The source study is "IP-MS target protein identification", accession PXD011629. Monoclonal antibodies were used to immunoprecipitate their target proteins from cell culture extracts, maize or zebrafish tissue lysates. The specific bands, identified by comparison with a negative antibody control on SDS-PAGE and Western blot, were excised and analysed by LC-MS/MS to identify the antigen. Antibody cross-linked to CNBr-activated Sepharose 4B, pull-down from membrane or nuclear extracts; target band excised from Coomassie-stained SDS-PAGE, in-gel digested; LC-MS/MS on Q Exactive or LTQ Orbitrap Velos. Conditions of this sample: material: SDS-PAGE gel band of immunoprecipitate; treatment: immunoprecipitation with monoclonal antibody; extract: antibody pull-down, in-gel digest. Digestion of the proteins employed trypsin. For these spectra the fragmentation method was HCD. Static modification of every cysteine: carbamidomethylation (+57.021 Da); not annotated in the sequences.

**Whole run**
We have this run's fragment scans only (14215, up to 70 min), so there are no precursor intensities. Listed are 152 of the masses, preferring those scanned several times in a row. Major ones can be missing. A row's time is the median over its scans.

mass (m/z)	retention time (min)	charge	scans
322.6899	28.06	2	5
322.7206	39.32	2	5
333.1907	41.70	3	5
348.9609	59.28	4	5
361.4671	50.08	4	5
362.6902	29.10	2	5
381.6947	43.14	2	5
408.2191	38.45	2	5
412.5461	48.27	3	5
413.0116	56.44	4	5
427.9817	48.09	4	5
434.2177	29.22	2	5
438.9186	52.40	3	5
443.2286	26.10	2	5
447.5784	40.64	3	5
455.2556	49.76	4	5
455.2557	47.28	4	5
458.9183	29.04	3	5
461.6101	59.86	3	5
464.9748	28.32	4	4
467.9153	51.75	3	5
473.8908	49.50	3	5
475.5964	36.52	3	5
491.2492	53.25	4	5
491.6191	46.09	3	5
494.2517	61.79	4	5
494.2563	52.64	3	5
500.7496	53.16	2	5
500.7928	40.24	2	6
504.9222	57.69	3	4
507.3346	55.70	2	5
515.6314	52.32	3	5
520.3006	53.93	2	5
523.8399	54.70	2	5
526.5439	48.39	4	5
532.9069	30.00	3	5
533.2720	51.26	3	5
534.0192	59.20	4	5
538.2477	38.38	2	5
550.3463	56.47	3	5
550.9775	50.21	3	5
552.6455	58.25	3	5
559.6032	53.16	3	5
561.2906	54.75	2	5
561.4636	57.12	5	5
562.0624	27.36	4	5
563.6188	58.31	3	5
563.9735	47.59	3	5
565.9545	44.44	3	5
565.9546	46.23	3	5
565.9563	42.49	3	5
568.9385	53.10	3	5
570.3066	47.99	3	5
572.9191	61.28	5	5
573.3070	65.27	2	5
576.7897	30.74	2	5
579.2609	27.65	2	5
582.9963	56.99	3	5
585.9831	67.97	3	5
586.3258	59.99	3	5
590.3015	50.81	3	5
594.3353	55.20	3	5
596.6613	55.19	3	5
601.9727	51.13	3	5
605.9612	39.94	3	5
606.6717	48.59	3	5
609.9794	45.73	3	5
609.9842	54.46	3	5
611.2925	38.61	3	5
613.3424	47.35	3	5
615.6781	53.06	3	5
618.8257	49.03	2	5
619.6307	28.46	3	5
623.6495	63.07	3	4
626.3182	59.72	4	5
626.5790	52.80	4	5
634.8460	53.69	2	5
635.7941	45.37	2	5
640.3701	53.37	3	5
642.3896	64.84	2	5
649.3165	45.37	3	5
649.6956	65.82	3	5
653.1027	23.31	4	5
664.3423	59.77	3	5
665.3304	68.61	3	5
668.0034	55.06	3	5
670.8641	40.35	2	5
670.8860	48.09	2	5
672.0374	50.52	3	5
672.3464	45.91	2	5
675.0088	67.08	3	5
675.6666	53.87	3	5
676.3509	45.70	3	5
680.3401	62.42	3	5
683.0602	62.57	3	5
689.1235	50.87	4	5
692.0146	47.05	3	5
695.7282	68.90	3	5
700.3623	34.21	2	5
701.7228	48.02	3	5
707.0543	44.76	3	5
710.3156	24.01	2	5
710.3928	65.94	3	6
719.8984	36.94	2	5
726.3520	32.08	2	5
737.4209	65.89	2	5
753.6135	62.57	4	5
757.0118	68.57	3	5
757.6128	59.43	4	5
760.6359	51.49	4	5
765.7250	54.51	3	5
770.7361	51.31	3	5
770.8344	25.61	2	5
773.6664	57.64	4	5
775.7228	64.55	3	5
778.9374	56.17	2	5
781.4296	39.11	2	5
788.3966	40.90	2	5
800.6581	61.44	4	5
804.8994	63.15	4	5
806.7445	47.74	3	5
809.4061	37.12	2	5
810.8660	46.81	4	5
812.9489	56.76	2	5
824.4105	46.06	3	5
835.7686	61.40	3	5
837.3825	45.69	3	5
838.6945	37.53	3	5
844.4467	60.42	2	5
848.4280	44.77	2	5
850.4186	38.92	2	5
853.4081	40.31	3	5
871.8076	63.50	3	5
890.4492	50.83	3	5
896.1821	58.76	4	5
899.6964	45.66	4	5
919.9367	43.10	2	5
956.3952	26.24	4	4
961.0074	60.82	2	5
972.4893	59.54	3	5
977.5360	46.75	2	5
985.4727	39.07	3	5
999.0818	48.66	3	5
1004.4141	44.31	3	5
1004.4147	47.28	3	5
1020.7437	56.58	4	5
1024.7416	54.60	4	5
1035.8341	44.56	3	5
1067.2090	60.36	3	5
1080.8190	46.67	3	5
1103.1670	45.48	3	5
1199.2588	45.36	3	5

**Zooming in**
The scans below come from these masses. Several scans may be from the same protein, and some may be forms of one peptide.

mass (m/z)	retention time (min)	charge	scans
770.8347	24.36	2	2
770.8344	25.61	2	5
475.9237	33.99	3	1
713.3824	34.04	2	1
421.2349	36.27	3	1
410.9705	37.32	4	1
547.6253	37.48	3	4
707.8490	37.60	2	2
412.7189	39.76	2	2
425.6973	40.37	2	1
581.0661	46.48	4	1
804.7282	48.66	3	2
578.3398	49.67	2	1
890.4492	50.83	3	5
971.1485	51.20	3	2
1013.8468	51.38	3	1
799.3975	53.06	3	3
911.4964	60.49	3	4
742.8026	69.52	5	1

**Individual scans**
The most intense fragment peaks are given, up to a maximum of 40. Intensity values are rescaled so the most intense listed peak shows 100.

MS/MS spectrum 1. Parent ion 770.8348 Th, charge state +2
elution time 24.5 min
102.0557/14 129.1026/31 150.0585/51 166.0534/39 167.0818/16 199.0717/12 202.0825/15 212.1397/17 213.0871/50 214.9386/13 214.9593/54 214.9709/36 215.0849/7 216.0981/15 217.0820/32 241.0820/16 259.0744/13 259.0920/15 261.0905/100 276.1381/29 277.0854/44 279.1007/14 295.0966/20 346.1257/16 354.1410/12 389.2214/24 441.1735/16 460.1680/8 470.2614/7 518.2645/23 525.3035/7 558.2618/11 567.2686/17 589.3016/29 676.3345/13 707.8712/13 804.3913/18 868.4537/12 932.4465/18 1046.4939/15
Rank 1: M[+15.9949]KLEASQQNSEEM - secure
Assignments:
ion	m/z
E immonium	102.0557
y1	150.0585
b2-CH4SO	212.1397
y2-H2O	261.0905
b2	276.1381
y2	279.1007
internal-SEE	346.1257
b3	389.2214
internal-NSEE	460.1680
b4	518.2645
b5-CH4SO	525.3035
b10-H2O²⁺	558.2618
b10²⁺	567.2686
b5	589.3016
b6	676.3345
b7	804.3913
b8-CH4SO	868.4537
b8	932.4465
b9	1046.4939

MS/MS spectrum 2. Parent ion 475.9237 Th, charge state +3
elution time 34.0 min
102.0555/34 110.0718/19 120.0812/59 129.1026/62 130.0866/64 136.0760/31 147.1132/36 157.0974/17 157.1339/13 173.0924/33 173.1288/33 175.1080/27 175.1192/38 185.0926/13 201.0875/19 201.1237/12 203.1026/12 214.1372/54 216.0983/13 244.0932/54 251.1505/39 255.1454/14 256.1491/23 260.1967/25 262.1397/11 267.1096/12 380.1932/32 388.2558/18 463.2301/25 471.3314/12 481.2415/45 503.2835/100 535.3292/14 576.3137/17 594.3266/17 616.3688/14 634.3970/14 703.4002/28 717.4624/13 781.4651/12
Rank 1: IHETIESIN[+0.9840]QLK - secure
Assignments:
ion	m/z
E immonium	102.0555
H immonium	110.0718
y1-H2O	129.1026
y1-NH3	130.0866
y1	147.1132
internal-SI-CO	173.1288
internal-SI	201.1237
internal-N[+0.9840]Q-CO	216.0983
internal-N[+0.9840]Q	244.0932
b2	251.1505
y2	260.1967
internal-HE	267.1096
b3	380.1932
y3	388.2558
b4-H2O	463.2301
b4	481.2415
y4	503.2835
b5-H2O	576.3137
b5	594.3266
y5	616.3688
y6	703.4002

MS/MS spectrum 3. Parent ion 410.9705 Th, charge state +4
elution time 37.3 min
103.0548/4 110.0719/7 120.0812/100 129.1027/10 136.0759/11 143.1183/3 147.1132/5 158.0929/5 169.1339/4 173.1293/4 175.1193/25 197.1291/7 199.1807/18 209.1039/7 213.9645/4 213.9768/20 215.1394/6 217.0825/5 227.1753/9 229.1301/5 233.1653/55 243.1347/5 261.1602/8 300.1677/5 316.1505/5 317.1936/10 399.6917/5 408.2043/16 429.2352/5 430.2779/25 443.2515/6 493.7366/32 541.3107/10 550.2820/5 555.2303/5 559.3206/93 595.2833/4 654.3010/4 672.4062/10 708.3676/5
Rank 1: IITDVIGNPEEERR - probable
Assignments:
ion	m/z
y1-NH3	158.0929
y1	175.1193
a2	199.1807
b2	227.1753
internal-TDV	316.1505
y6-NH3²⁺	399.6917
y6²⁺	408.2043
internal-ITDV	429.2352
b4	443.2515
y8²⁺	493.7366
y9²⁺	550.2820

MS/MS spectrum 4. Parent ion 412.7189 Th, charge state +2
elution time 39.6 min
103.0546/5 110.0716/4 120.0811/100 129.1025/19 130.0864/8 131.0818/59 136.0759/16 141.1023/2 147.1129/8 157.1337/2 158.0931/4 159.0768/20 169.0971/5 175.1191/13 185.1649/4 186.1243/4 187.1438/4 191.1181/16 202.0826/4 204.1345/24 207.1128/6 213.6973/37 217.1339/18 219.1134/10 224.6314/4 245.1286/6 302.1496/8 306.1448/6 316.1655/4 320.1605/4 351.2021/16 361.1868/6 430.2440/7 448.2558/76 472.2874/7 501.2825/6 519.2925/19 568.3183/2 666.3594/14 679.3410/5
Rank 1: SAFAPFGK - secure
Assignments:
ion	m/z
F immonium	120.0811
y1-H2O	129.1025
y1-NH3	130.0864
a2	131.0818
internal-AP-CO	141.1023
y1	147.1129
b2	159.0768
internal-AP	169.0971
y2-H2O	186.1243
internal-AF-CO	191.1181
y2	204.1345
internal-PF-CO	217.1339
internal-AF	219.1134
y4²⁺	224.6314
internal-PF	245.1286
internal-PFG	302.1496
b3	306.1448
internal-FAP	316.1655
y3	351.2021
y4-H2O	430.2440
y4	448.2558
y5	519.2925
y6	666.3594

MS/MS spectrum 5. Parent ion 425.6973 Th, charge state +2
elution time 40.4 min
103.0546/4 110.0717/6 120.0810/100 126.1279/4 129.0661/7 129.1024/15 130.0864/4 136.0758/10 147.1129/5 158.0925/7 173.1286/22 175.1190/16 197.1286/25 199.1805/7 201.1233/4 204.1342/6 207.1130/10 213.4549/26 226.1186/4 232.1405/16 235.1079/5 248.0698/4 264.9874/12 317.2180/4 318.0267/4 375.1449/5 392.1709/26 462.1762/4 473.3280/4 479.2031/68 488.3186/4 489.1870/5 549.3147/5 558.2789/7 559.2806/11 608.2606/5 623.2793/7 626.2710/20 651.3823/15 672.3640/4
Rank 1: [-17.0265]-QIFSCGR - secure
Assignments:
ion	m/z
F immonium	120.0810
y1-NH3	158.0925
y1	175.1190
a2	197.1286
b2-H2O	207.1130
y2	232.1405
internal-FS	235.1079
internal-SC	248.0698
y3-NH3	375.1449
y3	392.1709
y4-NH3	462.1762
y4	479.2031
y5-H2O	608.2606
y5	626.2710

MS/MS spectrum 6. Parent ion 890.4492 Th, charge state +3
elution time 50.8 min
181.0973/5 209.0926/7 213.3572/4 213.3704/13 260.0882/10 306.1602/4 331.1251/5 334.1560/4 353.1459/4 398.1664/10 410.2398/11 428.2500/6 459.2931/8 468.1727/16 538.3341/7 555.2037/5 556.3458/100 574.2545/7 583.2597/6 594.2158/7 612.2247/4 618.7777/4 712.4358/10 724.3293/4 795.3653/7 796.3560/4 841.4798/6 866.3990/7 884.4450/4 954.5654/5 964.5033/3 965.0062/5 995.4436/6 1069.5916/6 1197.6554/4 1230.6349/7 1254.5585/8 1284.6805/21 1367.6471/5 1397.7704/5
Rank 1: QPSGDSGLAAETSAISQDLEGVPPSKK - probable
Assignments:
ion	m/z
b2-NH3	209.0926
internal-SGD	260.0882
internal-SQD	331.1251
b4-NH3	353.1459
internal-PPSK	410.2398
y4	459.2931
b5-NH3	468.1727
y5-H2O	538.3341
b6-NH3	555.2037
y5	556.3458
b7-NH3	612.2247
y7	712.4358
b8-H2O	724.3293
b9-H2O	795.3653
b9-NH3	796.3560
y8	841.4798
b10-H2O	866.3990
parent-H2O³⁺	884.4450
y9	954.5654
y19²⁺	964.5033
y19²⁺ isotope	965.0062
b11-H2O	995.4436
y10	1069.5916
y11	1197.6554
b14-H2O	1254.5585
y12	1284.6805
b15-H2O	1367.6471
y13	1397.7704

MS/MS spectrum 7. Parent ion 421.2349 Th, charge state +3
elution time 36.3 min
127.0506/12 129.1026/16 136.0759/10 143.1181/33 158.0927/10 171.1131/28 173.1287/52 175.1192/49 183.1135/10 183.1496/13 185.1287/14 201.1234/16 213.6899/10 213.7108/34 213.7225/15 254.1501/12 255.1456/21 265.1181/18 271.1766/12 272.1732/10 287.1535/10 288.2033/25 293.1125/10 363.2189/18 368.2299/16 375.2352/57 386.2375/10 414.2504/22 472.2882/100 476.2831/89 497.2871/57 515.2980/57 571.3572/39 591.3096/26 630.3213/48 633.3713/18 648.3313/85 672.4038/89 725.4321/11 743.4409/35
Rank 1: KWVTVGDTSLR - secure
Assignments:
ion	m/z
b2²⁺	158.0927
internal-VT-CO	173.1287
y1	175.1192
internal-VT-H2O	183.1135
internal-VT	201.1234
y2-NH3	271.1766
y5-H2O²⁺	287.1535
y2	288.2033
y3	375.2352
b3	414.2504
y4	476.2831
b4-H2O	497.2871
b4	515.2980
y5	591.3096
y6-H2O	630.3213
y6	648.3313

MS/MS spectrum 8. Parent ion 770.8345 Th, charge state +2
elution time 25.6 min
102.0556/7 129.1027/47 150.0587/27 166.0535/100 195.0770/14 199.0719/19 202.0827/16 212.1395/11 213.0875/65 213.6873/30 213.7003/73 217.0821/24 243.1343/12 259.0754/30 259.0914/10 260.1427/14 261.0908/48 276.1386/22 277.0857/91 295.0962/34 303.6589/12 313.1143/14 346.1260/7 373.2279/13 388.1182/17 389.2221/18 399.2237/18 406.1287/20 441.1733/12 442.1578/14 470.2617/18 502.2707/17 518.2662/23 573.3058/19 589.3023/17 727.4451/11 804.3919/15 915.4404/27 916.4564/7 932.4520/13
Rank 1: MKLEASQQNSEEM[+15.9949] - probable; M[+15.9949]KLEASQQNSEEM - outside chance
These differ only in where the modification sits.
Assignments, taking the likeliest candidate:
ion	m/z
E immonium	102.0556
y1	166.0535
b2	260.1427
y2-H2O	277.0857
y2	295.0962
internal-SEE	346.1260
b3	373.2279
y3-H2O	406.1287
b4	502.2707
b5	573.3058
b8	916.4564

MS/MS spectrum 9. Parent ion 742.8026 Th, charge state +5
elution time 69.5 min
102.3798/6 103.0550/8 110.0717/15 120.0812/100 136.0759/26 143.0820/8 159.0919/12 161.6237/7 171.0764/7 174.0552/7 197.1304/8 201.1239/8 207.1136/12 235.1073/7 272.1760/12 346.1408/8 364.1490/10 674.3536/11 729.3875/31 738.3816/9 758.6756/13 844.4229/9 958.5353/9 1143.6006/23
Rank 1: FSEIPM[+15.9949]KLAGLLQHPDPIVINHVISVDPNDQKK isolated at M+1 - uncertain
Assignments:
ion	m/z
H immonium	110.0717
F immonium	120.0812
internal-IS	201.1239
a2	207.1136
b2	235.1073
b3-H2O	346.1408
b3	364.1490
y6	729.3875
y13-H2O²⁺	738.3816
y7	844.4229
y17²⁺	958.5353
y10	1143.6006

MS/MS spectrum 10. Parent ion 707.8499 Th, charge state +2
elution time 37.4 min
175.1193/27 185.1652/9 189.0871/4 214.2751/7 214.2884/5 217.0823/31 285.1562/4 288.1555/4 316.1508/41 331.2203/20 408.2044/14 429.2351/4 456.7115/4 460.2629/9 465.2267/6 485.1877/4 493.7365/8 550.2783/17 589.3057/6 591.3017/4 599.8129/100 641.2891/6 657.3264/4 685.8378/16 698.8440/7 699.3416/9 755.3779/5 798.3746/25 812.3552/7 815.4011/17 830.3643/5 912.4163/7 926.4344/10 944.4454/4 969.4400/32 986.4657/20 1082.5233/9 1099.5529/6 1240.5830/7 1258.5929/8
Against scan 3, this peptide measures about 226.17 Da lighter. Recurring here: that scan's y1, y6²⁺, y8²⁺ and y9²⁺. Shifted by that mass: that scan's b4 to 217.0823 (b2 here).
Rank 1: TDVIGNPEEERR - secure
Assignments:
ion	m/z
y1	175.1193
a2	189.0871
b2	217.0823
internal-IGN	285.1562
a3	288.1555
b3	316.1508
y2	331.2203
y6²⁺	408.2044
b4	429.2351
y7-NH3²⁺	456.7115
y3	460.2629
y7²⁺	465.2267
internal-PEEE	485.1877
y8²⁺	493.7365
y9²⁺	550.2783
y4	589.3057
y10-NH3²⁺	591.3017
y10²⁺	599.8129
internal-PEEER	641.2891
y11²⁺	657.3264
parent-H2O²⁺	698.8440
parent-NH3²⁺	699.3416
y6-NH3	798.3746
y6	815.4011
y7-NH3	912.4163
y8-NH3	969.4400
y8	986.4657
y9-NH3	1082.5233
y9	1099.5529
b11	1240.5830

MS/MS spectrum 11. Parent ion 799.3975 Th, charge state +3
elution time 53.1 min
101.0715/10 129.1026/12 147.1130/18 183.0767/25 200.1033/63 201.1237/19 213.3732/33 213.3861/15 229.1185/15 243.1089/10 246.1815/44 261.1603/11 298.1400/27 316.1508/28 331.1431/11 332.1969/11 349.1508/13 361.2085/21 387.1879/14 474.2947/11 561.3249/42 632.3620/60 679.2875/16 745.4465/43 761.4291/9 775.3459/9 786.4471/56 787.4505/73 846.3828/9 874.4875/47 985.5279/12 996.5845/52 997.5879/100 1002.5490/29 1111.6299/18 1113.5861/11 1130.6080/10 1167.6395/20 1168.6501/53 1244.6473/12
Rank 1: AQMSNFLASTTNQQEIASLDVK - secure
Assignments:
ion	m/z
Q immonium	101.0715
y1-H2O	129.1026
y1	147.1130
b2-NH3	183.0767
b2	200.1033
internal-SL	201.1237
internal-LD	229.1185
internal-NQ	243.1089
y2	246.1815
internal-FL	261.1603
internal-SLD-H2O	298.1400
internal-SLD	316.1508
b3	331.1431
internal-FLA	332.1969
internal-SNF	349.1508
y3	361.2085
internal-ASLD	387.1879
y4	474.2947
y5	561.3249
y6	632.3620
b6	679.2875
y7	745.4465
b7-NH3	775.3459
b8-NH3	846.3828
y8	874.4875
y9-NH3	985.5279
y9	1002.5490
y10-NH3	1113.5861
y10	1130.6080
y11	1244.6473

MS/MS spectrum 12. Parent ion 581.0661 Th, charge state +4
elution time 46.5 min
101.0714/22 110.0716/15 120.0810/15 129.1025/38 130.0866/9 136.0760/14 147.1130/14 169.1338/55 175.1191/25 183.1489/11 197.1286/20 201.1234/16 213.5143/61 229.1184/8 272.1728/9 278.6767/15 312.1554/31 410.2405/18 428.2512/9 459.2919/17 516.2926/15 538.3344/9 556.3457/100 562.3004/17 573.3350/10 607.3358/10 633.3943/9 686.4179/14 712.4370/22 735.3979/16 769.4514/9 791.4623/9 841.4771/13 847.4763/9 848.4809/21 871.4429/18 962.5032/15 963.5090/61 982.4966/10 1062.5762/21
Rank 1: GSQIGREPIGLSGDLEGVPPSKK - probable
Assignments:
ion	m/z
Q immonium	101.0714
y1-H2O	129.1025
y1-NH3	130.0866
y1	147.1130
y5²⁺	278.6767
internal-PPSK	410.2405
y4	459.2919
y5-H2O	538.3344
y5	556.3457
y7	712.4370
y8	841.4771

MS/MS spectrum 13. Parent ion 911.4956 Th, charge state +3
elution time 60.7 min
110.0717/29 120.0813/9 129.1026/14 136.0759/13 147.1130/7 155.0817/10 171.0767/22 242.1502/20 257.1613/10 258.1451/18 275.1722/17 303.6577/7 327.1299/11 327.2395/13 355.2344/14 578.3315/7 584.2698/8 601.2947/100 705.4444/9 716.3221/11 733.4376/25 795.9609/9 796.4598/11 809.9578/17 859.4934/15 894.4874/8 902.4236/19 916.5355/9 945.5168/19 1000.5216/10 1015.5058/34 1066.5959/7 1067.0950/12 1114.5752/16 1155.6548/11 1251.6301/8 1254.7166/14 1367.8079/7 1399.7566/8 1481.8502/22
Rank 1: LAGLLQHPDPIVINHVISVDPNDQK - secure
Assignments:
ion	m/z
H immonium	110.0717
y1-H2O	129.1026
y1	147.1130
b3	242.1502
y2-H2O	257.1613
y2-NH3	258.1451
y2	275.1722
internal-DPN	327.1299
a4	327.2395
b4	355.2344
b11²⁺	578.3315
y5-NH3	584.2698
y5	601.2947
a7	705.4444
y6	716.3221
b7	733.4376
b15²⁺	809.9578
b16²⁺	859.4934
y16²⁺	894.4874
y8	902.4236
b9	945.5168
y18²⁺	1000.5216
y9	1015.5058
b20²⁺	1066.5959
b20²⁺ isotope	1067.0950
y10	1114.5752
b11	1155.6548
y11	1251.6301
b12	1254.7166
b13	1367.8079
b14	1481.8502

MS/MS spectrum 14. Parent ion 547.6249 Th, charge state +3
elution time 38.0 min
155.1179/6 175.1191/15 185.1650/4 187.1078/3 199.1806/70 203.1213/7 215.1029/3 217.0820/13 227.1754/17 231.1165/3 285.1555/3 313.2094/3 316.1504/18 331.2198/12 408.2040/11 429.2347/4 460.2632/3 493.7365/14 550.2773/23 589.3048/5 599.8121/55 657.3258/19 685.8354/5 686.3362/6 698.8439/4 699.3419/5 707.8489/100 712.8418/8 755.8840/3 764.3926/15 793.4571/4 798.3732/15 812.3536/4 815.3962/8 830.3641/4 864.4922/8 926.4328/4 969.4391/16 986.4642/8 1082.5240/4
Same neutral mass as scan 3, in a different charge state. The peaks in common include that scan's b2, y1, y6²⁺, y8²⁺ and y9²⁺.
Rank 1: IITDVIGNPEEERR - secure
Assignments:
ion	m/z
y1	175.1191
internal-DV-CO	187.1078
a2	199.1806
internal-DV	215.1029
internal-TD	217.0820
b2	227.1754
internal-IGN	285.1555
y2-H2O	313.2094
internal-TDV	316.1504
y2	331.2198
y6²⁺	408.2040
internal-ITDV	429.2347
y3	460.2632
y8²⁺	493.7365
y9²⁺	550.2773
y4	589.3048
y10²⁺	599.8121
y11²⁺	657.3258
y12-H2O²⁺	698.8439
y12-NH3²⁺	699.3419
y12²⁺	707.8489
y13-NH3²⁺	755.8840
y13²⁺	764.3926
y6-NH3	798.3732
y6	815.3962
y8-NH3	969.4391
y8	986.4642
y9-NH3	1082.5240

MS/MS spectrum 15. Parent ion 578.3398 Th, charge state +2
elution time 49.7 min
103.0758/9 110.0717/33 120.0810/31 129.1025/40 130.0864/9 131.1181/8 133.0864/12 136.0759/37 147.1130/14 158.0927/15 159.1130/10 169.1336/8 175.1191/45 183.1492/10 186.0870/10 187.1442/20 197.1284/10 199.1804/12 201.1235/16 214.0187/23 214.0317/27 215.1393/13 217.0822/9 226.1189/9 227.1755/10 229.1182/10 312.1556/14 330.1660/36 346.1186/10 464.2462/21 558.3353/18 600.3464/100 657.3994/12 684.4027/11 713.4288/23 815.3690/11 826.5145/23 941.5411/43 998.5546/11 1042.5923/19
Rank 1: ITDLLPNITR - secure
Assignments:
ion	m/z
y1-NH3	158.0927
y1	175.1191
a2	187.1442
b2-H2O	197.1284
internal-LL-CO	199.1804
internal-DL-CO	201.1235
b2	215.1393
internal-TD	217.0822
internal-LL	227.1755
internal-DL	229.1182
b3-H2O	312.1556
b3	330.1660
y5	600.3464
y6	713.4288
y7	826.5145
y8	941.5411
y9	1042.5923

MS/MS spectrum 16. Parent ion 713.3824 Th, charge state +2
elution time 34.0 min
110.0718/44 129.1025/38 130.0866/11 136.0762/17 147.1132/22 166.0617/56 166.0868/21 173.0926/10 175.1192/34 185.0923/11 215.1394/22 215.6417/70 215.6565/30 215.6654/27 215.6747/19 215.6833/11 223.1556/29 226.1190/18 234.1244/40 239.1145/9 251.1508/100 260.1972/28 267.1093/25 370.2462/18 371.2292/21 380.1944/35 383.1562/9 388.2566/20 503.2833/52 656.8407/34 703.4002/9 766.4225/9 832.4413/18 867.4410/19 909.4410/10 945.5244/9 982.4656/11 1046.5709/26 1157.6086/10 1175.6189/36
Same neutral mass as scan 2, in a different charge state and at about the same time. Recurring here: that scan's b2, b3, y1, y2, y3, y4 and y6.
Rank 1: IHETIESIN[+0.9840]QLK - secure
Assignments:
ion	m/z
H immonium	110.0718
y1-H2O	129.1025
y1-NH3	130.0866
y1	147.1132
internal-TI	215.1394
a2	223.1556
internal-HE-CO	239.1145
b2	251.1508
y2	260.1972
internal-HE	267.1093
y3-H2O	370.2462
y3-NH3	371.2292
b3	380.1944
y3	388.2566
y4	503.2833
y11²⁺	656.8407
y6	703.4002
y7	832.4413
y8	945.5244
y9	1046.5709
y10-H2O	1157.6086
y10	1175.6189

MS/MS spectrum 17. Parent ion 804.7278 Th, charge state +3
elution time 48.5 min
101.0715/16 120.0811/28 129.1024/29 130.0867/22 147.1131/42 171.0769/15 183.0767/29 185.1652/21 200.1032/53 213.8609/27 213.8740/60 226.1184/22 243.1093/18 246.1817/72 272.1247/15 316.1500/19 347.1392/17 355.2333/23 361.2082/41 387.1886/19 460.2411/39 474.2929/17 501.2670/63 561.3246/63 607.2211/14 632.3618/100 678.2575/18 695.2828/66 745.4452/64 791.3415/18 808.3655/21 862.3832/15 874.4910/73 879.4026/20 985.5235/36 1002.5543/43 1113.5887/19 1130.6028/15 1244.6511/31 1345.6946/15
Compared with scan 11, the neutral mass is about 15.99 Da heavier. Recurring here: scan 11's y4, y5, y6, y7, y8, y9, y10 and y11. Moved by the same mass: scan 11's b3 to 347.1392, b6 to 695.2828.
Rank 1: AQM[+15.9949]SNFLASTTNQQEIASLDVK - secure
Assignments:
ion	m/z
Q immonium	101.0715
F immonium	120.0811
y1-H2O	129.1024
y1-NH3	130.0867
y1	147.1131
b2-NH3	183.0767
b2	200.1032
internal-NQ	243.1093
y2	246.1817
internal-SLD	316.1500
b3	347.1392
y3	361.2082
internal-ASLD	387.1886
y4	474.2929
y5	561.3246
y6	632.3618
b6-NH3	678.2575
b6	695.2828
y7	745.4452
b7-NH3	791.3415
b7	808.3655
b8-NH3	862.3832
y8	874.4910
b8	879.4026
y9-NH3	985.5235
y9	1002.5543
y10-NH3	1113.5887
y10	1130.6028
y11	1244.6511
y12	1345.6946

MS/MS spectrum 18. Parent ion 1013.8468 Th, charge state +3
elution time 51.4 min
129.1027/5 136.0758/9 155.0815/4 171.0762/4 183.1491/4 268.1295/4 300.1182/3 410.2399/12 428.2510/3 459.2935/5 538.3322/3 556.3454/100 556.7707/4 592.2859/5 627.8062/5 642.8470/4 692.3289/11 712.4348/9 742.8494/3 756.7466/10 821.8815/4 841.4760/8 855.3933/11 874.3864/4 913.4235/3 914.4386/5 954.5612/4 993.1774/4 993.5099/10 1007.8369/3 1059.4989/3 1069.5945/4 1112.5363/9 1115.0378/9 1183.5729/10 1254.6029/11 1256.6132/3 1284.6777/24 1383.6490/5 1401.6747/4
Compared with scan 6, this peptide measures about 370.19 Da heavier. The peaks in common include that scan's y4, y5, y7, y8, y9, y10 and y12.
Rank 1: VDRQPSGDSGLAAETSAISQDLEGVPPSKK - probable
Assignments:
ion	m/z
y1-H2O	129.1027
internal-PPSK	410.2399
y4	459.2935
y5-H2O	538.3322
y5	556.3454
b11²⁺	556.7707
b12²⁺	592.2859
b13²⁺	627.8062
y12²⁺	642.8470
b14²⁺	692.3289
y7	712.4348
b15²⁺	742.8494
b17²⁺	821.8815
y8	841.4760
b8	855.3933
b19-NH3²⁺	913.4235
y9	954.5612
parent-H2O³⁺	1007.8369
y10	1069.5945
b11	1112.5363
b12	1183.5729
b13	1254.6029
y12	1284.6777
b14	1383.6490

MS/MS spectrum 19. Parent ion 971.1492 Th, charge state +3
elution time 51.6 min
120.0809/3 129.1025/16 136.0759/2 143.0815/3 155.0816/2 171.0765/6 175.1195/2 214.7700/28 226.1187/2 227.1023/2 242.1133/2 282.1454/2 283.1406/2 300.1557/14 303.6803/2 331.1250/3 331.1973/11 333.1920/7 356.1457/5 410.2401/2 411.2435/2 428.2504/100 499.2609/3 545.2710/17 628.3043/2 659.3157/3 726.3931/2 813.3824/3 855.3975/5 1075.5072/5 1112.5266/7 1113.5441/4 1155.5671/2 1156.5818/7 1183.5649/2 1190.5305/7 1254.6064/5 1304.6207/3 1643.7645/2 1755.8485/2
Compared with scan 18, this peptide measures about 128.09 Da lighter. The peaks in common include scan 18's b8, b11, b12 and b13. Shifted by that mass: scan 18's y4 to 331.1973 (y3 here), y5 to 428.2504 (y4 here), y12 to 1156.5818 (y11 here).
Rank 1: VDRQPSGDSGLAAETSAISQDLEGVPPSK - probable
Assignments:
ion	m/z
y1-H2O	129.1025
internal-AA	143.0815
internal-QP	226.1187
internal-PSG	242.1133
internal-PPS	282.1454
internal-LEG	300.1557
internal-SQD	331.1250
y3	331.1973
y4-H2O	410.2401
y4	428.2504
b4	499.2609
b8	855.3975
b11	1112.5266
a12	1155.5671
y11	1156.5818
b12	1183.5649
b13	1254.6064
b18	1755.8485
Probably co-isolated: VKPEELESFCEGGM[+15.9949]LDSDTLNPDWK (3+), giving y2 333.1920, y4 545.2710, y5 659.3157, y9 1075.5072, y10 1190.5305

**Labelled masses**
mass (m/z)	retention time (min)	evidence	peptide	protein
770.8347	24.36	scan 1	M[+15.9949]KLEASQQNSEEM	BCL7A
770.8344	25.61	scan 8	MKLEASQQNSEEM[+15.9949] (site uncertain)	BCL7A
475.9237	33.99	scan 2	IHETIESIN[+0.9840]QLK	SMARCD2 (or a close relative)
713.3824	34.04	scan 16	IHETIESIN[+0.9840]QLK	SMARCD2 (or a close relative)
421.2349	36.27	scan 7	KWVTVGDTSLR	BCL7A (or a close relative)
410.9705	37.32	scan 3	IITDVIGNPEEERR	SMARCD2
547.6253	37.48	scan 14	IITDVIGNPEEERR	SMARCD2
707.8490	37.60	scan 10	TDVIGNPEEERR	SMARCD2
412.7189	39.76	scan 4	SAFAPFGK	TIAL1
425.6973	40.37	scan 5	[-17.0265]-QIFSCGR	SMARCD2
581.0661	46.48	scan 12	GSQIGREPIGLSGDLEGVPPSKK	a variant or close relative of BCL7A
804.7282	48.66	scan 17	AQM[+15.9949]SNFLASTTNQQEIASLDVK	SMARCD2
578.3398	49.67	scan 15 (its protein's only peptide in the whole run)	ITDLLPNITR	RFT1 (rests on one peptide)
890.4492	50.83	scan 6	QPSGDSGLAAETSAISQDLEGVPPSKK	BCL7A
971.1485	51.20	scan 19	VDRQPSGDSGLAAETSAISQDLEGVPPSK	BCL7A
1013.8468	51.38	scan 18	VDRQPSGDSGLAAETSAISQDLEGVPPSKK	BCL7A
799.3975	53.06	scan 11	AQMSNFLASTTNQQEIASLDVK	SMARCD2
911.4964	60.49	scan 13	LAGLLQHPDPIVINHVISVDPNDQK	SMARCD2
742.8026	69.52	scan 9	FSEIPM[+15.9949]KLAGLLQHPDPIVINHVISVDPNDQKK isolated at M+1 (uncertain)	SMARCD2, if the peptide is right

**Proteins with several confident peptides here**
- Scans 1, 6, 7, 8, 12, 18 and 19: 6 peptides of B-cell CLL/lymphoma 7 protein family member A (BCL7A, Q4VC05, Homo sapiens) or of its close relatives.
- Scans 2, 3, 5, 10, 11, 13, 14, 16 and 17: 6 peptides of SWI/SNF-related matrix-associated actin-dependent regulator of chromatin subfamily D member 2 (SMARCD2, Q92925, Homo sapiens). These scans cover residues 361-367, 377-401, 418-451 and 481-494 of its 531 residues. 1 of the peptides could also come from a close relative. Scan 9 may belong here too.